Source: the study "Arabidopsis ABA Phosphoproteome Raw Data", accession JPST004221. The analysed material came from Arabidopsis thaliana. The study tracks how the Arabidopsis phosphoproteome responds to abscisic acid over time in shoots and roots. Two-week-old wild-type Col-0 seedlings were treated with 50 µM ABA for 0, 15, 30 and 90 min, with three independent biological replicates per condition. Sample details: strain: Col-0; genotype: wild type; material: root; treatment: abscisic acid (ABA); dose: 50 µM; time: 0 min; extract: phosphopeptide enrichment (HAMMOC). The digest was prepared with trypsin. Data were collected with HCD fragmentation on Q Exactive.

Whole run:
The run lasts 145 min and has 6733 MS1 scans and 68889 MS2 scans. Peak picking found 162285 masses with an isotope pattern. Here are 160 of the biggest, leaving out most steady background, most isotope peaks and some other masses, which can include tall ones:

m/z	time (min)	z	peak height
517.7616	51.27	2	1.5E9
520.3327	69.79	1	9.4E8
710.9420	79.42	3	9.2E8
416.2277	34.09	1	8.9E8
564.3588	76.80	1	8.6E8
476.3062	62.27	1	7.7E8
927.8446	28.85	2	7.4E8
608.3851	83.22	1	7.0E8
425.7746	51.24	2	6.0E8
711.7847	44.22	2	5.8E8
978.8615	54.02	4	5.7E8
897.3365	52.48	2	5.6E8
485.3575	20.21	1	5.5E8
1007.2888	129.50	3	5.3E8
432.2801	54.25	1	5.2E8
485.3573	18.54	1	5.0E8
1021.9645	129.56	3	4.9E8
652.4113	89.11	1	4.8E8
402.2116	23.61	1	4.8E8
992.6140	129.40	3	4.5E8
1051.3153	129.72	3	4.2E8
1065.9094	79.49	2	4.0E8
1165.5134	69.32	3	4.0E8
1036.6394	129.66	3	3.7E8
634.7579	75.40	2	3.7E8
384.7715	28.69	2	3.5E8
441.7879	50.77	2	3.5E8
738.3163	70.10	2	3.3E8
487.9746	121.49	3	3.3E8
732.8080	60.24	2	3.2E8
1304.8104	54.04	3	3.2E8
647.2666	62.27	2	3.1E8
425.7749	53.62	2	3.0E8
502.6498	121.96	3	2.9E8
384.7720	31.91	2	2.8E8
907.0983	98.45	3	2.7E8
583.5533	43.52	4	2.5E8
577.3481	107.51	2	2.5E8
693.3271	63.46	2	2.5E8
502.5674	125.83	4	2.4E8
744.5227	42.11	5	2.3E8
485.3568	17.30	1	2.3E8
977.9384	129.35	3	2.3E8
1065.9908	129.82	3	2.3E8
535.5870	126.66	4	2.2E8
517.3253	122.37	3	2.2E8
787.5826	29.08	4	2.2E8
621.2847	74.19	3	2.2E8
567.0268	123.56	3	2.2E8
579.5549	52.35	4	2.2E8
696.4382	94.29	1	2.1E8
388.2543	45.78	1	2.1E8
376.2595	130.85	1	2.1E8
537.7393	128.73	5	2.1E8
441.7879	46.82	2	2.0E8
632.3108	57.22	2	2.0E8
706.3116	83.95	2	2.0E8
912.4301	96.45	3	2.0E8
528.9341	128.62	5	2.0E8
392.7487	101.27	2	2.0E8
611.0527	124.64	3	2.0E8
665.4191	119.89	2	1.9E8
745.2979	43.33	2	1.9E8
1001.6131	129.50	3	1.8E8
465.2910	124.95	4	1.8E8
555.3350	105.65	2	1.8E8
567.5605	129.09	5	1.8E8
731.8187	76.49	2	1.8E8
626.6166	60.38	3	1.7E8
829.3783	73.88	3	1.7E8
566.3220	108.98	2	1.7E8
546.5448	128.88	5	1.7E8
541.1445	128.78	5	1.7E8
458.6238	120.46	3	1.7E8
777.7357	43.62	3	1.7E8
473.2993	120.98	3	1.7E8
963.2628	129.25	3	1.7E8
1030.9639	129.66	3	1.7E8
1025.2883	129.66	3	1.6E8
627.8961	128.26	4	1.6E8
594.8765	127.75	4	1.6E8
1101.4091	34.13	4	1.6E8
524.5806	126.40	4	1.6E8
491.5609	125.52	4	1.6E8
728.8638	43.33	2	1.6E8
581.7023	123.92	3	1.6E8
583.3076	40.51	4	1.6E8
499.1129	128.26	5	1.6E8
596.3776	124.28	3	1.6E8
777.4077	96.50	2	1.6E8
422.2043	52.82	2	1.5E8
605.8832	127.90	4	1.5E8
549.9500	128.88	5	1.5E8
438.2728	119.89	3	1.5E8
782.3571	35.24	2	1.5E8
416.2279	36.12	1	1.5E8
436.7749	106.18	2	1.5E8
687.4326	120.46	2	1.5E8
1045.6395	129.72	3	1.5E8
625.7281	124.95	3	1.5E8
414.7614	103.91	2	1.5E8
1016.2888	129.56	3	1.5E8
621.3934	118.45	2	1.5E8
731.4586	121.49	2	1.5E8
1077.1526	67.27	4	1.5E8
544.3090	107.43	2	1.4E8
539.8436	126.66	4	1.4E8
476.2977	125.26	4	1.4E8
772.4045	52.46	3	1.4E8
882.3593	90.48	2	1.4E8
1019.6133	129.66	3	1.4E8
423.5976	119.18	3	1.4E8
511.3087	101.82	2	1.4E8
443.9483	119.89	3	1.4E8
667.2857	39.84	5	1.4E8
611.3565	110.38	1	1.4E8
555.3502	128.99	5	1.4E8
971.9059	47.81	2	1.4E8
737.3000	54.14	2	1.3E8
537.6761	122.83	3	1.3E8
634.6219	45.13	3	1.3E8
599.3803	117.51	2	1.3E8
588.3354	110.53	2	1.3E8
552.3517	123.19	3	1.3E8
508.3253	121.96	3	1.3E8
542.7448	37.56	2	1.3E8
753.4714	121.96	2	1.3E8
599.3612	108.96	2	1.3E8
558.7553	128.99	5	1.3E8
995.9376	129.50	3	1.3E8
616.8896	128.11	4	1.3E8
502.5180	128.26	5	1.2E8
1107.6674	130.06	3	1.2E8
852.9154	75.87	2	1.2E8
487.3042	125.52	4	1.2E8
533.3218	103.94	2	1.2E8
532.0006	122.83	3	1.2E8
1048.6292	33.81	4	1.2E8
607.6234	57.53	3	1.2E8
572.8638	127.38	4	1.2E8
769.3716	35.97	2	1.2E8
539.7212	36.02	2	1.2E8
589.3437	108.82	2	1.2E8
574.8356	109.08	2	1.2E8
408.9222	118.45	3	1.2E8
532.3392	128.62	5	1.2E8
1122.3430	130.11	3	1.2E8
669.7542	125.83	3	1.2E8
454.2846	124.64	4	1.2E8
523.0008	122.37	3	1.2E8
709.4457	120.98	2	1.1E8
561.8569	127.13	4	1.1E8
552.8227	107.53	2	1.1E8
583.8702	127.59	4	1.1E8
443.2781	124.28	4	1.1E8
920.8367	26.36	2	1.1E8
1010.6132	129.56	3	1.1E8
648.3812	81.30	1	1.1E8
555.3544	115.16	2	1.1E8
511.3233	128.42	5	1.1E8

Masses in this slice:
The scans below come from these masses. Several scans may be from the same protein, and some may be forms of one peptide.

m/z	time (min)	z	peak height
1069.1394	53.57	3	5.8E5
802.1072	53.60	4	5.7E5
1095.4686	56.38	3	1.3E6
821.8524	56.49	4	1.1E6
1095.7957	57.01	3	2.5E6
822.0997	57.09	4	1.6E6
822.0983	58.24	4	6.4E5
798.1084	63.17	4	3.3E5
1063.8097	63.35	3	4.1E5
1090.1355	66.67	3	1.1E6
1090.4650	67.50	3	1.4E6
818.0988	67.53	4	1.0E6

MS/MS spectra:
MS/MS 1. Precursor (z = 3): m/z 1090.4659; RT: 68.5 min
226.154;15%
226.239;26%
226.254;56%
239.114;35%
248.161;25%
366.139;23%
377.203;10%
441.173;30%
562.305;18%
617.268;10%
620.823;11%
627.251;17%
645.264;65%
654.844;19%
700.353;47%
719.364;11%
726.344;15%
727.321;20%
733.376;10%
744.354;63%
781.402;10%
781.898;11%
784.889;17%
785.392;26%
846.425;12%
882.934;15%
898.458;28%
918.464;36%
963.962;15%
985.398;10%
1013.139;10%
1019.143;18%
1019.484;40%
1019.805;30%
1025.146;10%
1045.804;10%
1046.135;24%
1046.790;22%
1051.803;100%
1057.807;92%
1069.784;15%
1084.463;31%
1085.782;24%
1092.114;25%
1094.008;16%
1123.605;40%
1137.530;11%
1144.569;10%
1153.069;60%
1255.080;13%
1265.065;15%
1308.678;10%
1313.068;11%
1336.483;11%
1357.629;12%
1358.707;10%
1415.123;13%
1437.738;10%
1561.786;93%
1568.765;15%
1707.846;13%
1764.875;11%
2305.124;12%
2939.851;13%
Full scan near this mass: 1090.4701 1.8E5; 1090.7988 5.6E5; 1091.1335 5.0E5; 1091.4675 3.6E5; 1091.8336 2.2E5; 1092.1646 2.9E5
Peak labels:
ion	m/z
y2 +TK	248.161
y3 +E	377.203
y6 +PPE	700.353
y8 +PT	898.458
y10 +PK	1123.605
y10 2+	562.305
y12 +GQ	1308.678
y12 2+	654.844
y13 +E	1437.738
y13 2+	719.364
y14 +M	1568.765
y14 2+	784.889
y17 2+ +PAV	918.464
y20 2+ +PS(ph)S	1094.008
y21 2+ +S	1137.530
y24 2+ +PS(ph)S	1313.068
y26 2+ +GF	1415.123
b2 +HT	239.114
b4 +SN(deam)	441.173
b6 +GF	645.264
b6-H2O	627.251
b10-H3PO4	985.398
b13-H3PO4	1336.483
a6	617.268
prec-H3PO4 3+	1057.807
prec-H2O 3+	1084.463
int(PK)	226.154
y14 2+ isotope	785.392
Likeliest peptide: HTSN(deam)GFPS(ph)SSPS(ph)SPAVMEGQPKPTPPEETK (0.90)
From: Protein KAKU4 (AXX17_At4g36010, A0A178UT58)

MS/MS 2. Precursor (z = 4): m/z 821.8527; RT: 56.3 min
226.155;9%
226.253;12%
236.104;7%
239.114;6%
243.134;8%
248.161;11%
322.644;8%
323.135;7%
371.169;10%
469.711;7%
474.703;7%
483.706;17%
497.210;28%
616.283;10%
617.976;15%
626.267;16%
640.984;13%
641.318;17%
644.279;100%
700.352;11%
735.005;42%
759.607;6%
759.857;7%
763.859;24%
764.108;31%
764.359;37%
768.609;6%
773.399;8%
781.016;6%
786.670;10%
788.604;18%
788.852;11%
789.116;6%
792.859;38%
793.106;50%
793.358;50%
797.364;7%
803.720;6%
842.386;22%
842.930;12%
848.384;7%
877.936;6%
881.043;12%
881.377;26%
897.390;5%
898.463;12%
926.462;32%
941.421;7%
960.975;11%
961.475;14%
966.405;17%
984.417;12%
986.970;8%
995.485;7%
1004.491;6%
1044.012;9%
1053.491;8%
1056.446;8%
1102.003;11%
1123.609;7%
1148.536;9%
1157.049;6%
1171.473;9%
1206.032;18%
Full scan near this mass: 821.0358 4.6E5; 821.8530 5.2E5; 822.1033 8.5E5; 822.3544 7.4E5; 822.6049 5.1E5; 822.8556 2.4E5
Peak labels:
ion	m/z
y2 +TK	248.161
y6	700.352
y10	1123.609
y16 2+	877.936
y17 2+ +P	926.462
y17 3+	617.976
y20 2+ +PSS(ph)	1102.003
y20 3+	735.005
y24 3+	881.043
b2 +HT	239.114
b5 +SNG	497.210
b6 +F	644.279
b6 2+	322.644
b7 2+ +P	371.169
y18-H3PO4 2+	960.975
y19-H3PO4 2+	1004.491
b6-H2O	626.267
b9-H2O	897.390
b10-H3PO4	984.417
a6	616.283
prec-H3PO4 4+	797.364
y24 3+ isotope	881.377
y18-H3PO4 2+ isotope	961.475
Likeliest peptide: HTSNGFPSSS(ph)PSS(ph)PAVM(ox)EGQPKPTPPEETK (0.45) or HTSNGFPSS(ph)SPSS(ph)PAVM(ox)EGQPKPTPPEETK (0.20) or HTSNGFPS(ph)SSPSS(ph)PAVM(ox)EGQPKPTPPEETK (0.20) or none of these (0.15)
Same sequence; the site is what is uncertain.
From: Protein KAKU4 (AXX17_At4g36010, A0A178UT58)

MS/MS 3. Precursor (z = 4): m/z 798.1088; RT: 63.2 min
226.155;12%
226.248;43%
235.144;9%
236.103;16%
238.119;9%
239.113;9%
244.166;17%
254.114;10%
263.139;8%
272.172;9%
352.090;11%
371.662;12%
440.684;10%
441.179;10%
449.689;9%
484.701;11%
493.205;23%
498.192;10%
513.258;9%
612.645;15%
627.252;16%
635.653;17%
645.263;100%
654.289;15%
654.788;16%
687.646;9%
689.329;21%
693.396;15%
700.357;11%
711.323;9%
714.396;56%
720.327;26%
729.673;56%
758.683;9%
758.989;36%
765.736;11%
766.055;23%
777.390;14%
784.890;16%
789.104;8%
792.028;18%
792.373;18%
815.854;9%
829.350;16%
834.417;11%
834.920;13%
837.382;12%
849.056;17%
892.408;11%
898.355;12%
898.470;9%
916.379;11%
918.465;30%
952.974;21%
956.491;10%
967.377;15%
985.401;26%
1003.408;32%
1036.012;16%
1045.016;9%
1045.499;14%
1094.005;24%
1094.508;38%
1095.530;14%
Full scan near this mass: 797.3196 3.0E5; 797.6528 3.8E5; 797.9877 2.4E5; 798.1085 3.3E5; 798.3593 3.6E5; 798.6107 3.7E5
Peak labels:
ion	m/z
y6	700.357
y14 2+	784.890
y15 2+ +V	834.417
y17 2+ +PA	918.465
y17 3+	612.645
y20 2+ +PSS(ph)	1094.005
y20 3+	729.673
y21 3+ +S	758.683
y24 3+ +PSS	849.056
b2 +HT	239.113
b4 +SN(deam)	441.179
b5 +G	498.192
b6 +F	645.263
b7 2+ +P	371.662
b8 +S	829.350
b9 +S	916.379
b10 +S	1003.408
y18-H3PO4 2+	952.974
y20-H3PO4 2+	1045.016
b6-H2O	627.252
b9-H2O 2+	449.689
b10-H2O	985.401
b10-H2O 2+	493.205
int(PK)	226.155
int(PSS(ph))	352.090
y15 2+ isotope	834.920
y20 2+ isotope	1094.508
Likeliest peptide: HTSN(deam)GFPSSSPSS(ph)PAVMEGQPKPTPPEETK (0.35) or none of these (0.65)
From: Protein KAKU4 (AXX17_At4g36010, A0A178UT58), if the peptide is right

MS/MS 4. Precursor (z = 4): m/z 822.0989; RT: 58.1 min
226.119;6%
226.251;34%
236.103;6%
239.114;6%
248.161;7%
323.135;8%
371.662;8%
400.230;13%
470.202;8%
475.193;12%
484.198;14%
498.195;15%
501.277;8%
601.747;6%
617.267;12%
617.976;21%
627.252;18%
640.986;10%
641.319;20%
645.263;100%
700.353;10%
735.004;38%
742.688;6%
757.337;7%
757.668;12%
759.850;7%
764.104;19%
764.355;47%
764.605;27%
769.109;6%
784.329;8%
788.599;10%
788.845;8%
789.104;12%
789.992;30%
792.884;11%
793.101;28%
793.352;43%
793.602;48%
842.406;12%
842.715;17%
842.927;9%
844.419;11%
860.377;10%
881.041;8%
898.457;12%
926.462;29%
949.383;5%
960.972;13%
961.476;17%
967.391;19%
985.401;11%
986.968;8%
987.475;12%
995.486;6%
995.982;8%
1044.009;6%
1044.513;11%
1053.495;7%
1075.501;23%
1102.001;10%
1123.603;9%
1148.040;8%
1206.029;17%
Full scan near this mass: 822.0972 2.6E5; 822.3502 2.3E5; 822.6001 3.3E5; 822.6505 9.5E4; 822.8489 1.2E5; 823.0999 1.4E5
Against scan 1, this peptide measures about 15.99 Da heavier. Recurring here: scan 1's b2, y2, y6, y8 and y10. Shifted by that mass, divided by the ion's charge: scan 1's y14 2+ to 792.884, y17 2+ to 926.462, y20 2+ to 1102.001.
Peak labels:
ion	m/z
y2 +TK	248.161
y6	700.353
y8 +PT	898.457
y10 +PK	1123.603
y14 2+	792.884
y17 2+ +PAV	926.462
y17 3+	617.976
y20 2+ +PSS(ph)	1102.001
y20 3+	735.004
b2 +HT	239.114
y18-H3PO4 2+	960.972
b6-H3PO4	627.252
b10-H3PO4	985.401
y18-H3PO4 2+ isotope	961.476
Likeliest peptide: HTS(ph)N(deam)GFPSSSPSS(ph)PAVM(ox)EGQPKPTPPEETK (0.80) or none of these (0.20)
From: Protein KAKU4 (AXX17_At4g36010, A0A178UT58), if the peptide is right

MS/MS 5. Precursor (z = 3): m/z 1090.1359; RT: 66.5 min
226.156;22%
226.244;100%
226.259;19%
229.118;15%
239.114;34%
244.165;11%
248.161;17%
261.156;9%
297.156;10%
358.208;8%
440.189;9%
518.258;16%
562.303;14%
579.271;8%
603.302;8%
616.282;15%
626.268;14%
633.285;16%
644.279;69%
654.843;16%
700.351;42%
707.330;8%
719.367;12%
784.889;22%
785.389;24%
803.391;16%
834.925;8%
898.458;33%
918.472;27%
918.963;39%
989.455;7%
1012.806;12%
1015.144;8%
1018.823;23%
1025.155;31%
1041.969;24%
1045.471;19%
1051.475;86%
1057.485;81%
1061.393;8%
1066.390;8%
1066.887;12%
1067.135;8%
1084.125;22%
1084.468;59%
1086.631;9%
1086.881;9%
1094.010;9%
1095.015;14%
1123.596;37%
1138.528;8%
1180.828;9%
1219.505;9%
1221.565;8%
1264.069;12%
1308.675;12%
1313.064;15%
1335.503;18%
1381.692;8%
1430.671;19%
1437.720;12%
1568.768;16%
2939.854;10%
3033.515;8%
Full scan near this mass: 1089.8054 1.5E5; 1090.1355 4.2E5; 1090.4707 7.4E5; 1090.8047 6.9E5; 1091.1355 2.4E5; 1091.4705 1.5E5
Peak labels:
ion	m/z
y2 +TK	248.161
y5 +PEE	603.302
y6 +P	700.351
y8 +PT	898.458
y10 +PK	1123.596
y10 2+	562.303
y12 +GQ	1308.675
y12 2+	654.843
y13 +E	1437.720
y13 2+	719.367
y14 +M	1568.768
y14 2+	784.889
y17 2+ +PAV	918.472
y19 2+ +SS(ph)	1045.471
y20 2+ +P	1094.010
y24 2+	1313.064
b2 +HT	239.114
b4 +SN	440.189
b6 +GF	644.279
y24-H3PO4 2+	1264.069
b6-H2O	626.268
b13-H3PO4	1335.503
a6	616.282
prec-H3PO4 3+	1057.485
prec-H2O 3+	1084.125
prec-NH3 3+	1084.468
int(PK)	226.156
y14 2+ isotope	785.389
Likeliest peptide: HTSNGFPSSS(ph)PSS(ph)PAVMEGQPKPTPPEETK (0.45) or HTSNGFPSSS(ph)PS(ph)SPAVMEGQPKPTPPEETK (0.10) or HTSNGFPSS(ph)SPSS(ph)PAVMEGQPKPTPPEETK (0.10) or HTSNGFPS(ph)SSPSS(ph)PAVMEGQPKPTPPEETK (0.10) or none of these (0.25)
Same sequence; the site is what is uncertain.
From: Protein KAKU4 (AXX17_At4g36010, A0A178UT58), if the peptide is right

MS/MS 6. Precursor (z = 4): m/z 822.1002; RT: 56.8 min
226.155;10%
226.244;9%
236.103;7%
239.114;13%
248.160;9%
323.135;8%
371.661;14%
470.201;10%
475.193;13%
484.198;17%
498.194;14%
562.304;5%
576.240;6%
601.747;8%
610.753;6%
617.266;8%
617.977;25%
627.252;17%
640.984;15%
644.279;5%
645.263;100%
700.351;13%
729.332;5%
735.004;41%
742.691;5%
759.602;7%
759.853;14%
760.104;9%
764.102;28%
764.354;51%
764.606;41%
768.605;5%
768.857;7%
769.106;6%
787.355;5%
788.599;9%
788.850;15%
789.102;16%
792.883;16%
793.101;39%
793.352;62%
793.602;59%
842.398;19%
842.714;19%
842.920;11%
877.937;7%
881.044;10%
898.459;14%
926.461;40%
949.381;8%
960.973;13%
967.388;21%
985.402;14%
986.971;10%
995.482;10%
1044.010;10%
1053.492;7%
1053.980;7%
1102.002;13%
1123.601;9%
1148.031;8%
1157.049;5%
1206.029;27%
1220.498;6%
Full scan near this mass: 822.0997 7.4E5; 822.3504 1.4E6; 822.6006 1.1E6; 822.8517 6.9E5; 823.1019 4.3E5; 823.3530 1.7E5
Relative to scan 1, the neutral mass is about 16.00 Da heavier. Recurring here: that scan's b2, b6, y2, y6, y8, y10 and y10 2+. Shifted by that mass, divided by the ion's charge: scan 1's y14 2+ to 792.883, y17 2+ to 926.461, y20 2+ to 1102.002.
Peak labels:
ion	m/z
y2 +TK	248.160
y6	700.351
y8 +PT	898.459
y10 +PK	1123.601
y10 2+	562.304
y14 2+	792.883
y16 2+ +AV	877.937
y17 2+ +P	926.461
y17 3+	617.977
y20 2+ +PSS(ph)	1102.002
y20 3+	735.004
y24 3+	881.044
b2 +HT	239.114
b5 +SN(deam)G	498.194
b6 +F	645.263
b6 2+	323.135
b7 2+ +P	371.661
y18-H3PO4 2+	960.973
b6-H2O	627.252
b10-H3PO4	985.402
a5	470.201
a6	617.266
Likeliest peptide: HTSN(deam)GFPS(ph)SSPSS(ph)PAVM(ox)EGQPKPTPPEETK (0.90)
From: Protein KAKU4 (AXX17_At4g36010, A0A178UT58)

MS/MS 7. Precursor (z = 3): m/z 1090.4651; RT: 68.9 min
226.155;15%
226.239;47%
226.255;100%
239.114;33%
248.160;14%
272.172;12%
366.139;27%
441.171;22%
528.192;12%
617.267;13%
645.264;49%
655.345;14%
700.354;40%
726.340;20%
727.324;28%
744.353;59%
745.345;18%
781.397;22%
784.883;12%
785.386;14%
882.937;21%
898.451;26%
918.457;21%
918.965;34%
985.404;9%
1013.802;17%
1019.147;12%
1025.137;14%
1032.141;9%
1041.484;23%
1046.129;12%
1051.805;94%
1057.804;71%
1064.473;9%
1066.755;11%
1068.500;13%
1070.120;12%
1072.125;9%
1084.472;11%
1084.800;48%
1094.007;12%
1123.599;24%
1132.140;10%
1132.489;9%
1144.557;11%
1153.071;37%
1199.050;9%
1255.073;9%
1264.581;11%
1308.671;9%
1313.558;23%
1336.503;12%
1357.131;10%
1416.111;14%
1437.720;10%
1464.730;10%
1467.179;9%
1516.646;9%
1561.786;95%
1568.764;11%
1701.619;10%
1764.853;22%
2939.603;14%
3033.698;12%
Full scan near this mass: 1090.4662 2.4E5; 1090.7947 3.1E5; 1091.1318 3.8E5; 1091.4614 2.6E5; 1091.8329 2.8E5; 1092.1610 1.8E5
The same precursor as scan 1 and at about the same time. A modification may sit on another residue here, which would move the fragments between the two sites. Recurring here: scan 1's y8, y10, y12, y13, y14, y14 2+, y17 2+ and y20 2+.
Peak labels:
ion	m/z
y2 +TK	248.160
y6	700.354
y8 +PT	898.451
y10 +PK	1123.599
y12 +GQ	1308.671
y13 +E	1437.720
y14 +M	1568.764
y14 2+	784.883
y17 2+ +PAV	918.457
y20 2+ +PS(ph)S	1094.007
b2 +HT	239.114
b16	1701.619
b10-H3PO4	985.404
prec-H3PO4 3+	1057.804
y14 2+ isotope	785.386
y17 2+ isotope	918.965
Likeliest peptide: HTS(ph)N(deam)GFPSSSPS(ph)SPAVMEGQPKPTPPEETK (0.85) or none of these (0.15)
From: Protein KAKU4 (AXX17_At4g36010, A0A178UT58)

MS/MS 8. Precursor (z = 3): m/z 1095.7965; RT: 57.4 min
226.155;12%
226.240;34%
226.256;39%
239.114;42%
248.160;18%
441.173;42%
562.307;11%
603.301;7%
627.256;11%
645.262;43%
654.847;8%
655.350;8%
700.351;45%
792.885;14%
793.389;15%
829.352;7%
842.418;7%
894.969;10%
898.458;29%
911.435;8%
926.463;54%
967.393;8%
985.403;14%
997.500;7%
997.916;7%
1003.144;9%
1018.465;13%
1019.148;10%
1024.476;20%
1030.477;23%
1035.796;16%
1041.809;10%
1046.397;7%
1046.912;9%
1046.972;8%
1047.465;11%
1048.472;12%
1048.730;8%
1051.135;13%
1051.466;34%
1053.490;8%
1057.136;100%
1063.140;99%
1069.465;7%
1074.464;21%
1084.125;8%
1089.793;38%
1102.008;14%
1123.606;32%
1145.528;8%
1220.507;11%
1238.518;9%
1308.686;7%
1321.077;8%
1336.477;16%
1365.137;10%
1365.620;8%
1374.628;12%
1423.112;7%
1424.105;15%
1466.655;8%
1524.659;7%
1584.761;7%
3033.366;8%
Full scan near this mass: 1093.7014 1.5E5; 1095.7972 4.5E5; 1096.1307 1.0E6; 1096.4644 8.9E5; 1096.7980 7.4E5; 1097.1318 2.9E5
Same neutral mass as scan 6, in a different charge state. A modification may sit on another residue here, which would move the fragments between the two sites. Shared peaks include scan 6's y2, y6, y8, y10, y10 2+, y14 2+, y17 2+ and y20 2+.
Peak labels:
ion	m/z
y2 +TK	248.160
y5 +PEE	603.301
y6 +P	700.351
y8 +PT	898.458
y10 +PK	1123.606
y10 2+	562.307
y12 +GQ	1308.686
y12 2+	654.847
y14 +M(ox)E	1584.761
y14 2+	792.885
y15 2+ +V	842.418
y17 2+ +PA	926.463
y19 2+ +S(ph)S	1053.490
y20 2+ +P	1102.008
y21 2+ +S	1145.528
y24 2+ +PS(ph)S	1321.077
y26 2+ +GF	1423.112
b2 +HT	239.114
b4 +SN(deam)	441.173
b6 +GF	645.262
b6-H2O	627.256
b10-H3PO4	985.403
b13-H3PO4	1336.477
prec-H3PO4 3+	1063.140
prec-CH4SO 3+	1074.464
prec-H2O 3+	1089.793
int(PK)	226.155
y12 2+ isotope	655.350
y14 2+ isotope	793.389
Likeliest peptide: HTSN(deam)GFPS(ph)SSPS(ph)SPAVM(ox)EGQPKPTPPEETK (0.90)
From: Protein KAKU4 (AXX17_At4g36010, A0A178UT58)

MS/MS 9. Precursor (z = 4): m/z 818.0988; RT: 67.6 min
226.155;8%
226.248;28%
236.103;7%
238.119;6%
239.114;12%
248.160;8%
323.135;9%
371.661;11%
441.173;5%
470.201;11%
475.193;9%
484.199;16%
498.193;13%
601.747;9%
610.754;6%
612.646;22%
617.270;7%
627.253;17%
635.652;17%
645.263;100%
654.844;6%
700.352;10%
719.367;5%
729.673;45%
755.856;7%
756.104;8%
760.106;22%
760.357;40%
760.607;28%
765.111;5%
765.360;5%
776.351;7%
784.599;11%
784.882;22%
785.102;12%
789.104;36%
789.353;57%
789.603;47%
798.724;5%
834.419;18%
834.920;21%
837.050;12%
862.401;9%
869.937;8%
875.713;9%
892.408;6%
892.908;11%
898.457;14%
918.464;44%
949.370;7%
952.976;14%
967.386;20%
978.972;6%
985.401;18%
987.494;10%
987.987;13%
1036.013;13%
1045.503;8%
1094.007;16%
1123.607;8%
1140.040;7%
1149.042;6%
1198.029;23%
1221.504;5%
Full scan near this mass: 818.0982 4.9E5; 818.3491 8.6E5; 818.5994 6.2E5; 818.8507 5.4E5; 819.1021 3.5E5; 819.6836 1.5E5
The same neutral mass as scan 7, at another charge. A modification may sit on another residue here, which would move the fragments between the two sites. Shared peaks include scan 7's b2, y2, y6, y8, y10, y14 2+, y17 2+ and y20 2+.
Peak labels:
ion	m/z
y2 +TK	248.160
y6	700.352
y8 +PT	898.457
y10 +PK	1123.607
y12 2+ +GQ	654.844
y13 2+ +E	719.367
y14 2+ +M	784.882
y15 2+ +V	834.419
y16 2+ +A	869.937
y17 2+ +P	918.464
y17 3+	612.646
y20 2+ +PSS(ph)	1094.007
y20 3+	729.673
y24 3+	875.713
b2 +HT	239.114
b4 +SN(deam)	441.173
b5 +G	498.193
b6 +F	645.263
b6 2+	323.135
b7 2+ +P	371.661
y18-H3PO4 2+	952.976
b6-H2O	627.253
b10-H3PO4	985.401
a5	470.201
a6	617.270
int(PK)	226.155
y15 2+ isotope	834.920
Likeliest peptide: HTSN(deam)GFPS(ph)SSPSS(ph)PAVMEGQPKPTPPEETK (0.90)
From: Protein KAKU4 (AXX17_At4g36010, A0A178UT58)

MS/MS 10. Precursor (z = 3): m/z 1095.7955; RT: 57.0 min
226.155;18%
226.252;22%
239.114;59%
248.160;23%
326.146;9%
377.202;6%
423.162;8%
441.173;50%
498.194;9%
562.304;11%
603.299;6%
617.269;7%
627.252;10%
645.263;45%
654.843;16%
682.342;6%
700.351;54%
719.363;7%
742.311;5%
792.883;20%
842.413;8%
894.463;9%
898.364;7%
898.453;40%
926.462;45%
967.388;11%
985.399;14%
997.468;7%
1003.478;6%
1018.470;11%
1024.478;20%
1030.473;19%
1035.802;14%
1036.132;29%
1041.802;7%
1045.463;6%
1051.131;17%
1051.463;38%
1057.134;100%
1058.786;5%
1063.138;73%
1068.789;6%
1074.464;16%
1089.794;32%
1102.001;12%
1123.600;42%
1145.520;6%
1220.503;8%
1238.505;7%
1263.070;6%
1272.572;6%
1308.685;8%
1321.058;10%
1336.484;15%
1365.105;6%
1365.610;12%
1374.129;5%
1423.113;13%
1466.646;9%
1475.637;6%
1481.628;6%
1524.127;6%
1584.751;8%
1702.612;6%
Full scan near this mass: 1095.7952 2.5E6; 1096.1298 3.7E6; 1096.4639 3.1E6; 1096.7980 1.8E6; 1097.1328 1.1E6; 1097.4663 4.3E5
Same precursor as scan 8 and at about the same time. A modification may sit on another residue here, which would move the fragments between the two sites. Shared peaks include scan 8's y14, y14 2+, y15 2+, y17 2+, y20 2+, y21 2+, y24 2+ and y26 2+.
Peak labels:
ion	m/z
y2 +TK	248.160
y3 +E	377.202
y5 +PE	603.299
y6 +P	700.351
y8 +PT	898.453
y10 +PK	1123.600
y10 2+	562.304
y12 +GQ	1308.685
y12 2+	654.843
y13 2+ +E	719.363
y14 +M(ox)	1584.751
y14 2+	792.883
y15 2+ +V	842.413
y17 2+ +PA	926.462
y20 2+ +PSS(ph)	1102.001
y21 2+ +S	1145.520
y24 2+ +PS(ph)S	1321.058
y26 2+ +GF	1423.113
y28 2+ +SN(deam)	1524.127
b2 +HT	239.114
b3 +S	326.146
b4 +N(deam)	441.173
b5 +G	498.194
b6 +F	645.263
b7 +P	742.311
y6-H2O	682.342
y17-CH4SO 2+	894.463
y26-H3PO4 2+	1374.129
b4-H2O	423.162
b6-H2O	627.252
b9-H3PO4	898.364
b10-H3PO4	985.399
b13-H3PO4	1336.484
a6	617.269
prec-H3PO4 3+	1063.138
prec-CH4SO 3+	1074.464
prec-H2O 3+	1089.794
int(PK)	226.155
Likeliest peptide: HTSN(deam)GFPS(ph)SSPSS(ph)PAVM(ox)EGQPKPTPPEETK (0.90)
From: Protein KAKU4 (AXX17_At4g36010, A0A178UT58)

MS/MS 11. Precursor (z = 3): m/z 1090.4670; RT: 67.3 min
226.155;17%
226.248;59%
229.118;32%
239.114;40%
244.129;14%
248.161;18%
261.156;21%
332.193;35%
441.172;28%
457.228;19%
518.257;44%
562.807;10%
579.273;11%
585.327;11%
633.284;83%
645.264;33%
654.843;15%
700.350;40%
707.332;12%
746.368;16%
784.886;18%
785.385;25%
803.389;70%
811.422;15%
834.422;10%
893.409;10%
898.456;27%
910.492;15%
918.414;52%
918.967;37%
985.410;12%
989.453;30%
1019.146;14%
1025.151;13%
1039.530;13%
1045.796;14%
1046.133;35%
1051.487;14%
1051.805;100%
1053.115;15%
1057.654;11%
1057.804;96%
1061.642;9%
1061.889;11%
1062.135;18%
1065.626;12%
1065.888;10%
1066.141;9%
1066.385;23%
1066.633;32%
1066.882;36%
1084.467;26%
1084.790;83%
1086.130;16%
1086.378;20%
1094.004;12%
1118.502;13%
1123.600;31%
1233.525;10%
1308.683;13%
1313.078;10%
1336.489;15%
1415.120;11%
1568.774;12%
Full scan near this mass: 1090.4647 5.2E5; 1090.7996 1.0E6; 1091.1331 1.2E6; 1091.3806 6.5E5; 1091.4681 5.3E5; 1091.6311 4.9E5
Same precursor as scan 1. The peaks in common include that scan's y10, y12, y12 2+, y14, y14 2+, y20 2+, y24 2+ and y26 2+.
Peak labels:
ion	m/z
y2 +TK	248.161
y6	700.350
y8 +PT	898.456
y10 +PK	1123.600
y12 +GQ	1308.683
y12 2+	654.843
y14 +ME	1568.774
y14 2+	784.886
y15 2+ +V	834.422
y20 2+	1094.004
y24 2+	1313.078
y26 2+ +GF	1415.120
b2 +HT	239.114
b4 +SN(deam)	441.172
b6 +GF	645.264
b10-H3PO4	985.410
b13-H3PO4	1336.489
prec-H3PO4 3+	1057.804
prec-H2O 3+	1084.467
prec-NH3 3+	1084.790
y14 2+ isotope	785.385
Likeliest peptide: HTSN(deam)GFPS(ph)SSPS(ph)SPAVMEGQPKPTPPEETK (0.90)
From: Protein KAKU4 (AXX17_At4g36010, A0A178UT58)

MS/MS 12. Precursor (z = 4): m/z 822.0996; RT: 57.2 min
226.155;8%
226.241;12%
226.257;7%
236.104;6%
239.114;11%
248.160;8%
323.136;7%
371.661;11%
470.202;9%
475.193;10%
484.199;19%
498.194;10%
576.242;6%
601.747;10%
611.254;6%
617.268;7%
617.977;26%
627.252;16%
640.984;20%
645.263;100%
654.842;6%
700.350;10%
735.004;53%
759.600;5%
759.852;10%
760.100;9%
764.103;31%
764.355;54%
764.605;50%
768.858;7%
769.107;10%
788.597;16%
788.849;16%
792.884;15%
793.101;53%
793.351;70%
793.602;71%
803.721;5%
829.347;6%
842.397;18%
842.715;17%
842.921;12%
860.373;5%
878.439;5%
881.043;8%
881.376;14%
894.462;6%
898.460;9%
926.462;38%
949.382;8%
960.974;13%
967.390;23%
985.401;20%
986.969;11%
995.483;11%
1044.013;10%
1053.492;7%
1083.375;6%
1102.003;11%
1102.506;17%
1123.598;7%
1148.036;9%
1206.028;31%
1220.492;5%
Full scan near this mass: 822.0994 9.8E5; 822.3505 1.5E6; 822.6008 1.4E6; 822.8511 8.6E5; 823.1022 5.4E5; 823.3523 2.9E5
The same neutral mass as scan 8, at another charge and at about the same time. A modification may sit on another residue here, which would move the fragments between the two sites. Shared peaks include scan 8's b6, y2, y6, y10, y12 2+, y14 2+, y17 2+ and y20 2+.
Peak labels:
ion	m/z
y2 +TK	248.160
y6	700.350
y10	1123.598
y12 2+ +GQ	654.842
y14 2+ +M(ox)E	792.884
y17 2+ +PAV	926.462
y17 3+	617.977
y20 2+ +PSS(ph)	1102.003
y20 3+	735.004
y24 3+	881.043
b2 +HT	239.114
b5 +SN(deam)G	498.194
b6 +F	645.263
b6 2+	323.136
b7 2+ +P	371.661
b10 +S(ph)SS	1083.375
y17-CH4SO 2+	894.462
y18-H3PO4 2+	960.974
b6-H2O	627.252
b10-H3PO4	985.401
a5	470.202
a6	617.268
y24 3+ isotope	881.376
y20 2+ isotope	1102.506
Likeliest peptide: HTSN(deam)GFPS(ph)SSPSS(ph)PAVM(ox)EGQPKPTPPEETK (0.90)
From: Protein KAKU4 (AXX17_At4g36010, A0A178UT58)

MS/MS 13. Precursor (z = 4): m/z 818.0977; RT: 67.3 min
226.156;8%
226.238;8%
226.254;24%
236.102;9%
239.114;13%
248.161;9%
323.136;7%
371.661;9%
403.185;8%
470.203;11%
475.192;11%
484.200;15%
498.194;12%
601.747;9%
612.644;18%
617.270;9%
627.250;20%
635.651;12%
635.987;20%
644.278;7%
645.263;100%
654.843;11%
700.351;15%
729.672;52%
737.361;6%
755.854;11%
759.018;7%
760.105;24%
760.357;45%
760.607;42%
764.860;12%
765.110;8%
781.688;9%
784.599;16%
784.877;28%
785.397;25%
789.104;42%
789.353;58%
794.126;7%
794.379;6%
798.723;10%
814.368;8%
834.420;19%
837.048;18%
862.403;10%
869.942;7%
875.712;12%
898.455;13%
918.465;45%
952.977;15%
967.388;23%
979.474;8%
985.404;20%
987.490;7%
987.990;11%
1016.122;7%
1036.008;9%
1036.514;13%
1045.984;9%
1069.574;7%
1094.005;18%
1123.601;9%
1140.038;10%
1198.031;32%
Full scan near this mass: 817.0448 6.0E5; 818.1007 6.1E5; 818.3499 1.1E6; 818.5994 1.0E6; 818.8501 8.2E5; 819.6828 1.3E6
Same precursor as scan 9 and at about the same time. Recurring here: that scan's y12 2+, y15 2+, y16 2+, y17 2+, y17 3+, y20 2+, y20 3+ and y24 3+.
Peak labels:
ion	m/z
y2 +TK	248.161
y6	700.351
y8 +PT	898.455
y10 +PK	1123.601
y12 2+ +GQ	654.843
y15 2+ +VME	834.420
y16 2+ +A	869.942
y17 2+ +P	918.465
y17 3+	612.644
y20 2+ +PSS(ph)	1094.005
y20 3+	729.672
y24 3+	875.712
b2 +HT	239.114
b5 +SN(deam)G	498.194
b6 +F	645.263
b6 2+	323.136
b7 2+ +P	371.661
y18-H3PO4 2+	952.977
b6-H2O	627.250
b10-H3PO4	985.404
a5	470.203
a6	617.270
int(PK)	226.156
Likeliest peptide: HTSN(deam)GFPS(ph)SSPSS(ph)PAVMEGQPKPTPPEETK (0.90)
From: Protein KAKU4 (AXX17_At4g36010, A0A178UT58)

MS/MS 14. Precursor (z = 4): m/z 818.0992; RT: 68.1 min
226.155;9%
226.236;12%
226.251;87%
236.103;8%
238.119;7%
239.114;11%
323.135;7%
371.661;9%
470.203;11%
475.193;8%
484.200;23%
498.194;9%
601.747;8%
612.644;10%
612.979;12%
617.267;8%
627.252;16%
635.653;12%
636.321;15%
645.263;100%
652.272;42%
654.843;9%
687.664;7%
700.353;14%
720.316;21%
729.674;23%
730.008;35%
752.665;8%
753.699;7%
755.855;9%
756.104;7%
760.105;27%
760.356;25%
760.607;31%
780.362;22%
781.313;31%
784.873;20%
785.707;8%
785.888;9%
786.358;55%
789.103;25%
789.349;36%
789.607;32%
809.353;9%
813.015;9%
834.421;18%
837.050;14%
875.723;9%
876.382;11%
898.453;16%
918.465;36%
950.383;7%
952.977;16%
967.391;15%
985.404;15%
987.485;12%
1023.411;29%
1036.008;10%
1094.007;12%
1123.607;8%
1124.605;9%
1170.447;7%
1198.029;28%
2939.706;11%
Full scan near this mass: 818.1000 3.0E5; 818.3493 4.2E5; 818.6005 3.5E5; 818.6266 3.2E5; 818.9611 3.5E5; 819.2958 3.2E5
The same precursor as scan 9 and at about the same time. A modification may sit on another residue here, which would move the fragments between the two sites. Recurring here: that scan's y8, y10, y12 2+, y15 2+, y17 2+, y17 3+, y20 2+ and y20 3+.
Peak labels:
ion	m/z
y6	700.353
y8 +PT	898.453
y10 +PK	1123.607
y12 2+ +GQ	654.843
y15 2+ +VME	834.421
y17 2+ +PA	918.465
y17 3+	612.644
y20 2+ +PSS(ph)	1094.007
y20 3+	729.674
b2 +HT	239.114
y18-H3PO4 2+	952.977
b6-H3PO4	627.252
b10-H3PO4	985.404
y17 3+ isotope	612.979
y20 3+ isotope	730.008
y10 isotope	1124.605
Likeliest peptide: HTS(ph)N(deam)GFPSSSPSS(ph)PAVMEGQPKPTPPEETK (0.90)
From: Protein KAKU4 (AXX17_At4g36010, A0A178UT58)

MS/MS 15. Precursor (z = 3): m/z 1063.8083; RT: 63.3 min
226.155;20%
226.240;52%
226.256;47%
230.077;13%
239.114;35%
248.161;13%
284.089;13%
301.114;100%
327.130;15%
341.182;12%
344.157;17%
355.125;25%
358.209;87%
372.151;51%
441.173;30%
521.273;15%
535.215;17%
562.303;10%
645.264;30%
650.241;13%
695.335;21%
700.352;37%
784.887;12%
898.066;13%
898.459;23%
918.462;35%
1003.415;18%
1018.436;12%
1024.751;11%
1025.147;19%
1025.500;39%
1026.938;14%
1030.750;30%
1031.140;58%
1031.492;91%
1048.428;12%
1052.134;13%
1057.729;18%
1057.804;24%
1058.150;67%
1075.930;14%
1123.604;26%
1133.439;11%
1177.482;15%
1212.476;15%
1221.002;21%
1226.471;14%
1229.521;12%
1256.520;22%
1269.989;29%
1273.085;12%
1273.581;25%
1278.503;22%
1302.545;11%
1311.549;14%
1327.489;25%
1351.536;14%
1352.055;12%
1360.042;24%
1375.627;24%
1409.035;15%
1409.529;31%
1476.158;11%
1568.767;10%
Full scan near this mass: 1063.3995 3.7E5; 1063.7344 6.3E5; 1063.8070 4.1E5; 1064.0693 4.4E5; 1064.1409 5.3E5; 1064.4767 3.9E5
Compared with scan 13, the neutral mass is about 79.96 Da lighter. Shared peaks include that scan's b2, b6, y2, y6, y8, y10 and y17 2+.
Peak labels:
ion	m/z
y2 +TK	248.161
y6	700.352
y8 +PT	898.459
y10 +PK	1123.604
y10 2+	562.303
y14	1568.767
y14 2+	784.887
y17 2+ +PAV	918.462
y24 2+	1273.085
y28 2+	1476.158
b2 +HT	239.114
b4 +SN(deam)	441.173
b6 +GF	645.264
b10	1003.415
b13-H3PO4	1256.520
prec-H2O 3+	1057.804
y24 2+ isotope	1273.581
Likeliest peptide: HTSN(deam)GFPSSSPS(ph)SPAVMEGQPKPTPPEETK (0.90)
From: Protein KAKU4 (AXX17_At4g36010, A0A178UT58)

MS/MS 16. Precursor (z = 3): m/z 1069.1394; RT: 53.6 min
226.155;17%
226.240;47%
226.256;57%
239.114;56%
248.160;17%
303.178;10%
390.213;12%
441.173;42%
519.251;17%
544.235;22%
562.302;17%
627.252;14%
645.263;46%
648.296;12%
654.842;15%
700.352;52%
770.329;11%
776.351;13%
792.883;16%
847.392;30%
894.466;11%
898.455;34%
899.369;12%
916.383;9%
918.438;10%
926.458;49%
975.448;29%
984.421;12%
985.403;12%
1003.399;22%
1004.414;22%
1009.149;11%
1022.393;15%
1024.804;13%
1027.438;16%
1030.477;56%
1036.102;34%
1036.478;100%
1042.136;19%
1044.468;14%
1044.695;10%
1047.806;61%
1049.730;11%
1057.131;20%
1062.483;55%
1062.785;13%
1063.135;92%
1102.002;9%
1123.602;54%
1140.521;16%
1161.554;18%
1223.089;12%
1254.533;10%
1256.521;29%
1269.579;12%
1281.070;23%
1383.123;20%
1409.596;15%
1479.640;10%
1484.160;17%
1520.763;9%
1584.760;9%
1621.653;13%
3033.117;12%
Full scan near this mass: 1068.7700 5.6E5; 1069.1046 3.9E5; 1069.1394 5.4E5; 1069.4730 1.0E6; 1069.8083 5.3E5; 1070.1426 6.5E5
Relative to scan 10, this peptide measures about 79.97 Da lighter. Recurring here: scan 10's y8, y10, y10 2+, y12 2+, y14, y14 2+, y17 2+ and y20 2+. Moved by the same mass, divided by the ion's charge: that scan's y24 2+ to 1281.070, y26 2+ to 1383.123, y28 2+ to 1484.160.
Peak labels:
ion	m/z
y2 +TK	248.160
y6	700.352
y8 +PT	898.455
y10 +PK	1123.602
y10 2+	562.302
y12 2+ +GQ	654.842
y14 +M(ox)E	1584.760
y14 2+	792.883
y17 2+ +PAV	926.458
y20 2+ +PS(ph)S	1102.002
y24 2+	1281.070
y26 2+ +GF	1383.123
y28 2+ +SN(deam)	1484.160
b2 +HT	239.114
b4 +SN(deam)	441.173
b6 +GF	645.263
b9 +PSS	916.383
b16	1621.653
b28 2+	1479.640
y14-CH4SO	1520.763
y17-CH4SO 2+	894.466
y19-H2O 2+	1044.468
b6-H2O	627.252
b10-H2O	985.403
b13-H3PO4	1256.521
prec-H3PO4 3+	1036.478
prec-CH4SO 3+	1047.806
prec-H2O 3+	1063.135
int(PK)	226.155
Likeliest peptide: HTSN(deam)GFPSSSPS(ph)SPAVM(ox)EGQPKPTPPEETK (0.90)
From: Protein KAKU4 (AXX17_At4g36010, A0A178UT58)

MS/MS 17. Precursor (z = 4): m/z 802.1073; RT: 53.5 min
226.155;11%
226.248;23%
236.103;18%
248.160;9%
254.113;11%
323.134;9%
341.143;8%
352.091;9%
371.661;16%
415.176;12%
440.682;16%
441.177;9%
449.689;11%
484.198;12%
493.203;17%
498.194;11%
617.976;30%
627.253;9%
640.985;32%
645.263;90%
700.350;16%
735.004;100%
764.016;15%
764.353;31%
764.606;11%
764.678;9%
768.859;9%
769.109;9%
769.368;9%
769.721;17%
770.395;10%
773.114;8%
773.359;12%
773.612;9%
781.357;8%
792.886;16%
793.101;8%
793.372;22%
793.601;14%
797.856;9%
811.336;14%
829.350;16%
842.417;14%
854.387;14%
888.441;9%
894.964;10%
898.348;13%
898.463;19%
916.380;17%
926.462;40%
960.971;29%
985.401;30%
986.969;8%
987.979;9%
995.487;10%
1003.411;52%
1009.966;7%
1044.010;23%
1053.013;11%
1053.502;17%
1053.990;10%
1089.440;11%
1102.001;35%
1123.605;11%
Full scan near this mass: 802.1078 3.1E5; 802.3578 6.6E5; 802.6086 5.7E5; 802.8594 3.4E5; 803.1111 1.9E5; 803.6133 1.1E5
The same neutral mass as scan 16, in a different charge state and at about the same time. A modification may sit on another residue here, which would move the fragments between the two sites. The peaks in common include scan 16's b6, b9, y2, y6, y10, y14 2+, y17 2+ and y20 2+.
Peak labels:
ion	m/z
y2 +TK	248.160
y6	700.350
y10	1123.605
y14 2+	792.886
y15 2+ +V	842.417
y17 2+ +PA	926.462
y17 3+	617.976
y18 2+ +S(ph)	1009.966
y20 2+ +PS	1102.001
y20 3+	735.004
y21 3+ +S	764.016
y24 3+ +PSS	854.387
b4	441.177
b5 +G	498.194
b6 +F	645.263
b6 2+	323.134
b7 2+ +P	371.661
b8 +S	829.350
b8 2+	415.176
b9 +S	916.380
b10 +S	1003.411
b16 2+	811.336
y18-H3PO4 2+	960.971
y20-H3PO4 2+	1053.013
b6-H2O	627.253
b9-H2O 2+	449.689
b10-H2O	985.401
b10-H2O 2+	493.203
prec-NH3 4+	797.856
int(PK)	226.155
int(PSS(ph))	352.091
y21 3+ isotope	764.353
Likeliest peptide: HTSN(deam)GFPSSSPSS(ph)PAVM(ox)EGQPKPTPPEETK (0.90)
From: Protein KAKU4 (AXX17_At4g36010, A0A178UT58)

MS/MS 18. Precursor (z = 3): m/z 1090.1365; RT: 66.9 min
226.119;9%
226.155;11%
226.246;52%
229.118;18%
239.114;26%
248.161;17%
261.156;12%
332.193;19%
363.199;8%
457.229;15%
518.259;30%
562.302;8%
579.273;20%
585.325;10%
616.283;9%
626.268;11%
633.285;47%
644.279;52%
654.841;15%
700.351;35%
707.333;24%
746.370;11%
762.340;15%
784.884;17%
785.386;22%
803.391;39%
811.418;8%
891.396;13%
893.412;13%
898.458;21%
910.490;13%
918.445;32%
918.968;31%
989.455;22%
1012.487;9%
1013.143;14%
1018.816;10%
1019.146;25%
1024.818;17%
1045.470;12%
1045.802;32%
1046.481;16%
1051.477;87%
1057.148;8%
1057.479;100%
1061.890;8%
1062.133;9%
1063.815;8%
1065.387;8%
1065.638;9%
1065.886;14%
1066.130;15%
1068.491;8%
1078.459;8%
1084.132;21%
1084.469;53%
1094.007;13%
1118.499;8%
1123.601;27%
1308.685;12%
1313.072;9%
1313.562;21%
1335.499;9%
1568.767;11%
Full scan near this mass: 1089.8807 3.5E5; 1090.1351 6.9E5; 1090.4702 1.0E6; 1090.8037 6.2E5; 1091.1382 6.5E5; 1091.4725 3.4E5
Peak labels:
ion	m/z
y2 +TK	248.161
y6	700.351
y8 +PT	898.458
y10 +PK	1123.601
y10 2+	562.302
y12 +GQ	1308.685
y12 2+	654.841
y14 +ME	1568.767
y14 2+	784.884
y19 2+	1045.470
y20 2+ +P	1094.007
y24 2+	1313.072
b2 +HT	239.114
b6	644.279
b6-H2O	626.268
b13-H3PO4	1335.499
a6	616.283
prec-H3PO4 3+	1057.479
prec-H2O 3+	1084.132
prec-NH3 3+	1084.469
y14 2+ isotope	785.386
Likeliest peptide: HTSNGFPSSS(ph)PSS(ph)PAVMEGQPKPTPPEETK (0.40) or HTSNGFPS(ph)SSPSS(ph)PAVMEGQPKPTPPEETK (0.15) or HTSNGFPSSS(ph)PS(ph)SPAVMEGQPKPTPPEETK (0.10) or HTSNGFPSS(ph)SPSS(ph)PAVMEGQPKPTPPEETK (0.10) or none of these (0.25)
Same sequence; the site is what is uncertain.
From: Protein KAKU4 (AXX17_At4g36010, A0A178UT58), if the peptide is right

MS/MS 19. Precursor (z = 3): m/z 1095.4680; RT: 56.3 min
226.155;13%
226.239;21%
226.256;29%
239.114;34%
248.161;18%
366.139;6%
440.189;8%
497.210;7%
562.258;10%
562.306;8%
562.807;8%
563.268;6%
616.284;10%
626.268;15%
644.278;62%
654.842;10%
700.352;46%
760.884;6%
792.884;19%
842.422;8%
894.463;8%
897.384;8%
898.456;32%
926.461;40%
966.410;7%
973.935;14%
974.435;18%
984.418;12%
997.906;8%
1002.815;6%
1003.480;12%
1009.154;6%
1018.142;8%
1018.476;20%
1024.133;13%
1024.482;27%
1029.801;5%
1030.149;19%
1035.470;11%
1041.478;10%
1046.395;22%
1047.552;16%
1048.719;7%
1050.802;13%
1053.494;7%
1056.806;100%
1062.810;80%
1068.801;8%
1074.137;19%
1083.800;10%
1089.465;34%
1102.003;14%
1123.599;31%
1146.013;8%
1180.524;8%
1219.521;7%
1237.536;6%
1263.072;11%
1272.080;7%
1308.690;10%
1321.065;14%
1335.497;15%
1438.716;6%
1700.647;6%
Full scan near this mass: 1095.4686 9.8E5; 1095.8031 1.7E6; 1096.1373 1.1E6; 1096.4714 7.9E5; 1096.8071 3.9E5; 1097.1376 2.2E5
Peak labels:
ion	m/z
y2 +TK	248.161
y6	700.352
y8 +PT	898.456
y10 +PK	1123.599
y10 2+	562.306
y12 +GQ	1308.690
y12 2+	654.842
y14 2+ +M(ox)E	792.884
y15 2+ +V	842.422
y17 2+ +PA	926.461
y20 2+ +PSS(ph)	1102.003
y24 2+	1321.065
b2 +HT	239.114
b4 +SN	440.189
b5 +G	497.210
b6 +F	644.278
b16	1700.647
y14-CH4SO 2+	760.884
y17-CH4SO 2+	894.463
y24-H3PO4 2+	1272.080
b6-H2O	626.268
b9-H2O	897.384
b10-H3PO4	984.418
b13-H3PO4	1335.497
a6	616.284
prec-H3PO4 3+	1062.810
prec-CH4SO 3+	1074.137
prec-H2O 3+	1089.465
int(PK)	226.155
y10 2+ isotope	562.807
Likeliest peptide: HTSNGFPSSS(ph)PSS(ph)PAVM(ox)EGQPKPTPPEETK (0.45) or HTSNGFPSS(ph)SPSS(ph)PAVM(ox)EGQPKPTPPEETK (0.15) or HTSNGFPS(ph)SSPSS(ph)PAVM(ox)EGQPKPTPPEETK (0.10) or HTSNGFPSSS(ph)PS(ph)SPAVM(ox)EGQPKPTPPEETK (0.10) or none of these (0.20)
Same sequence; the site is what is uncertain.
From: Protein KAKU4 (AXX17_At4g36010, A0A178UT58)

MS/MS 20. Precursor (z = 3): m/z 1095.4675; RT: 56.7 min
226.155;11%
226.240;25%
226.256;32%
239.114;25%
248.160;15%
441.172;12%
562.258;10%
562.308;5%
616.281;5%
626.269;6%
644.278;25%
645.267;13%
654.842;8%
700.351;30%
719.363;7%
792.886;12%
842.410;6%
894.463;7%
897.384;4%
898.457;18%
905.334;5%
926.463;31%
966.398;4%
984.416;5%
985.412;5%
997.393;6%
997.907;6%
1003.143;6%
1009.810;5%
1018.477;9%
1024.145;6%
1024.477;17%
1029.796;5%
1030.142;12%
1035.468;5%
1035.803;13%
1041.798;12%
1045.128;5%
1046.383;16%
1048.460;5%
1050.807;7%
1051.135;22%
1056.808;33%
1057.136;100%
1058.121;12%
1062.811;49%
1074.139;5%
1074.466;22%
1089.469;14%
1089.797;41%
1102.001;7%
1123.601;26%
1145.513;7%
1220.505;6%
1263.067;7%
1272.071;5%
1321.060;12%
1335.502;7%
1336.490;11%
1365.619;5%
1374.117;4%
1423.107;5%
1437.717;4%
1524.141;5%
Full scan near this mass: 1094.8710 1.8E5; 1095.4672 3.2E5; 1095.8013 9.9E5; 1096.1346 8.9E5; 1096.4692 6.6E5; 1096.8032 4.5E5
Peak labels:
ion	m/z
y2 +TK	248.160
y6	700.351
y8 +PT	898.457
y10 +PK	1123.601
y10 2+	562.308
y12 2+ +GQ	654.842
y13 +E	1437.717
y13 2+	719.363
y14 2+ +M(ox)	792.886
y15 2+ +V	842.410
y17 2+ +PA	926.463
y20 2+ +PSS(ph)	1102.001
y24 2+	1321.060
y26 2+ +GF	1423.107
b2 +HT	239.114
b6	644.278
y17-CH4SO 2+	894.463
y22-NH3 2+	1220.505
y24-H3PO4 2+	1272.071
y26-H3PO4 2+	1374.117
b6-H2O	626.269
b9-H2O	897.384
b10-H3PO4	984.416
b13-H3PO4	1335.502
a6	616.281
prec-H3PO4 3+	1062.811
prec-CH4SO 3+	1074.139
prec-H2O 3+	1089.469
prec-NH3 3+	1089.797
int(PK)	226.155
b10-H3PO4 isotope	985.412
Likeliest peptide: HTSNGFPSSS(ph)PSS(ph)PAVM(ox)EGQPKPTPPEETK (0.30) or HTSNGFPSS(ph)SPSS(ph)PAVM(ox)EGQPKPTPPEETK (0.25) or HTSNGFPS(ph)SSPSS(ph)PAVM(ox)EGQPKPTPPEETK (0.15) or HTSNGFPSSS(ph)PS(ph)SPAVM(ox)EGQPKPTPPEETK (0.05) or none of these (0.25)
Same sequence; the site is what is uncertain.
From: Protein KAKU4 (AXX17_At4g36010, A0A178UT58), if the peptide is right

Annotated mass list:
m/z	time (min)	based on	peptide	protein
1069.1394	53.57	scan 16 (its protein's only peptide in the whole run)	HTSN(deam)GFPSSSPS(ph)SPAVM(ox)EGQPKPTPPEETK	Protein KAKU4 (A0A178UT58) (rests on one peptide)
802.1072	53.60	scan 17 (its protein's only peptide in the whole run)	HTSN(deam)GFPSSSPSS(ph)PAVM(ox)EGQPKPTPPEETK	Protein KAKU4 (A0A178UT58) (rests on one peptide)
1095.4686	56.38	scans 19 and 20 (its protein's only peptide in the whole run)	HTSNGFPSSS(ph)PSS(ph)PAVM(ox)EGQPKPTPPEETK (site uncertain)	Protein KAKU4 (A0A178UT58) (rests on one peptide)
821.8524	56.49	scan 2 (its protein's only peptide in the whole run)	HTSNGFPSSS(ph)PSS(ph)PAVM(ox)EGQPKPTPPEETK (site uncertain)	Protein KAKU4 (A0A178UT58) (rests on one peptide)
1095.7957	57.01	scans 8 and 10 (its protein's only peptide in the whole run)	HTSN(deam)GFPS(ph)SSPSS(ph)PAVM(ox)EGQPKPTPPEETK	Protein KAKU4 (A0A178UT58) (rests on one peptide)
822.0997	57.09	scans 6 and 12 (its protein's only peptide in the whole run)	HTSN(deam)GFPS(ph)SSPSS(ph)PAVM(ox)EGQPKPTPPEETK	Protein KAKU4 (A0A178UT58) (rests on one peptide)
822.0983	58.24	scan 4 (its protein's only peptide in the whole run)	HTS(ph)N(deam)GFPSSSPSS(ph)PAVM(ox)EGQPKPTPPEETK (uncertain)	Protein KAKU4 (A0A178UT58), if the peptide is right (rests on one peptide)
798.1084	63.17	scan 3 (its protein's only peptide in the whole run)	HTSN(deam)GFPSSSPSS(ph)PAVMEGQPKPTPPEETK (only a guess)	Protein KAKU4 (A0A178UT58), if the peptide is right (rests on one peptide)
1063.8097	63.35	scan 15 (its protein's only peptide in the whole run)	HTSN(deam)GFPSSSPS(ph)SPAVMEGQPKPTPPEETK	Protein KAKU4 (A0A178UT58) (rests on one peptide)
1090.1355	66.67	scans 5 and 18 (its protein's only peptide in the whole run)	HTSNGFPSSS(ph)PSS(ph)PAVMEGQPKPTPPEETK (only a guess)	Protein KAKU4 (A0A178UT58), if the peptide is right (rests on one peptide)
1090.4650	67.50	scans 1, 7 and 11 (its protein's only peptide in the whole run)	HTSN(deam)GFPS(ph)SSPS(ph)SPAVMEGQPKPTPPEETK	Protein KAKU4 (A0A178UT58) (rests on one peptide)
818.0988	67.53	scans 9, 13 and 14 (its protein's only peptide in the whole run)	HTSN(deam)GFPS(ph)SSPSS(ph)PAVMEGQPKPTPPEETK	Protein KAKU4 (A0A178UT58) (rests on one peptide)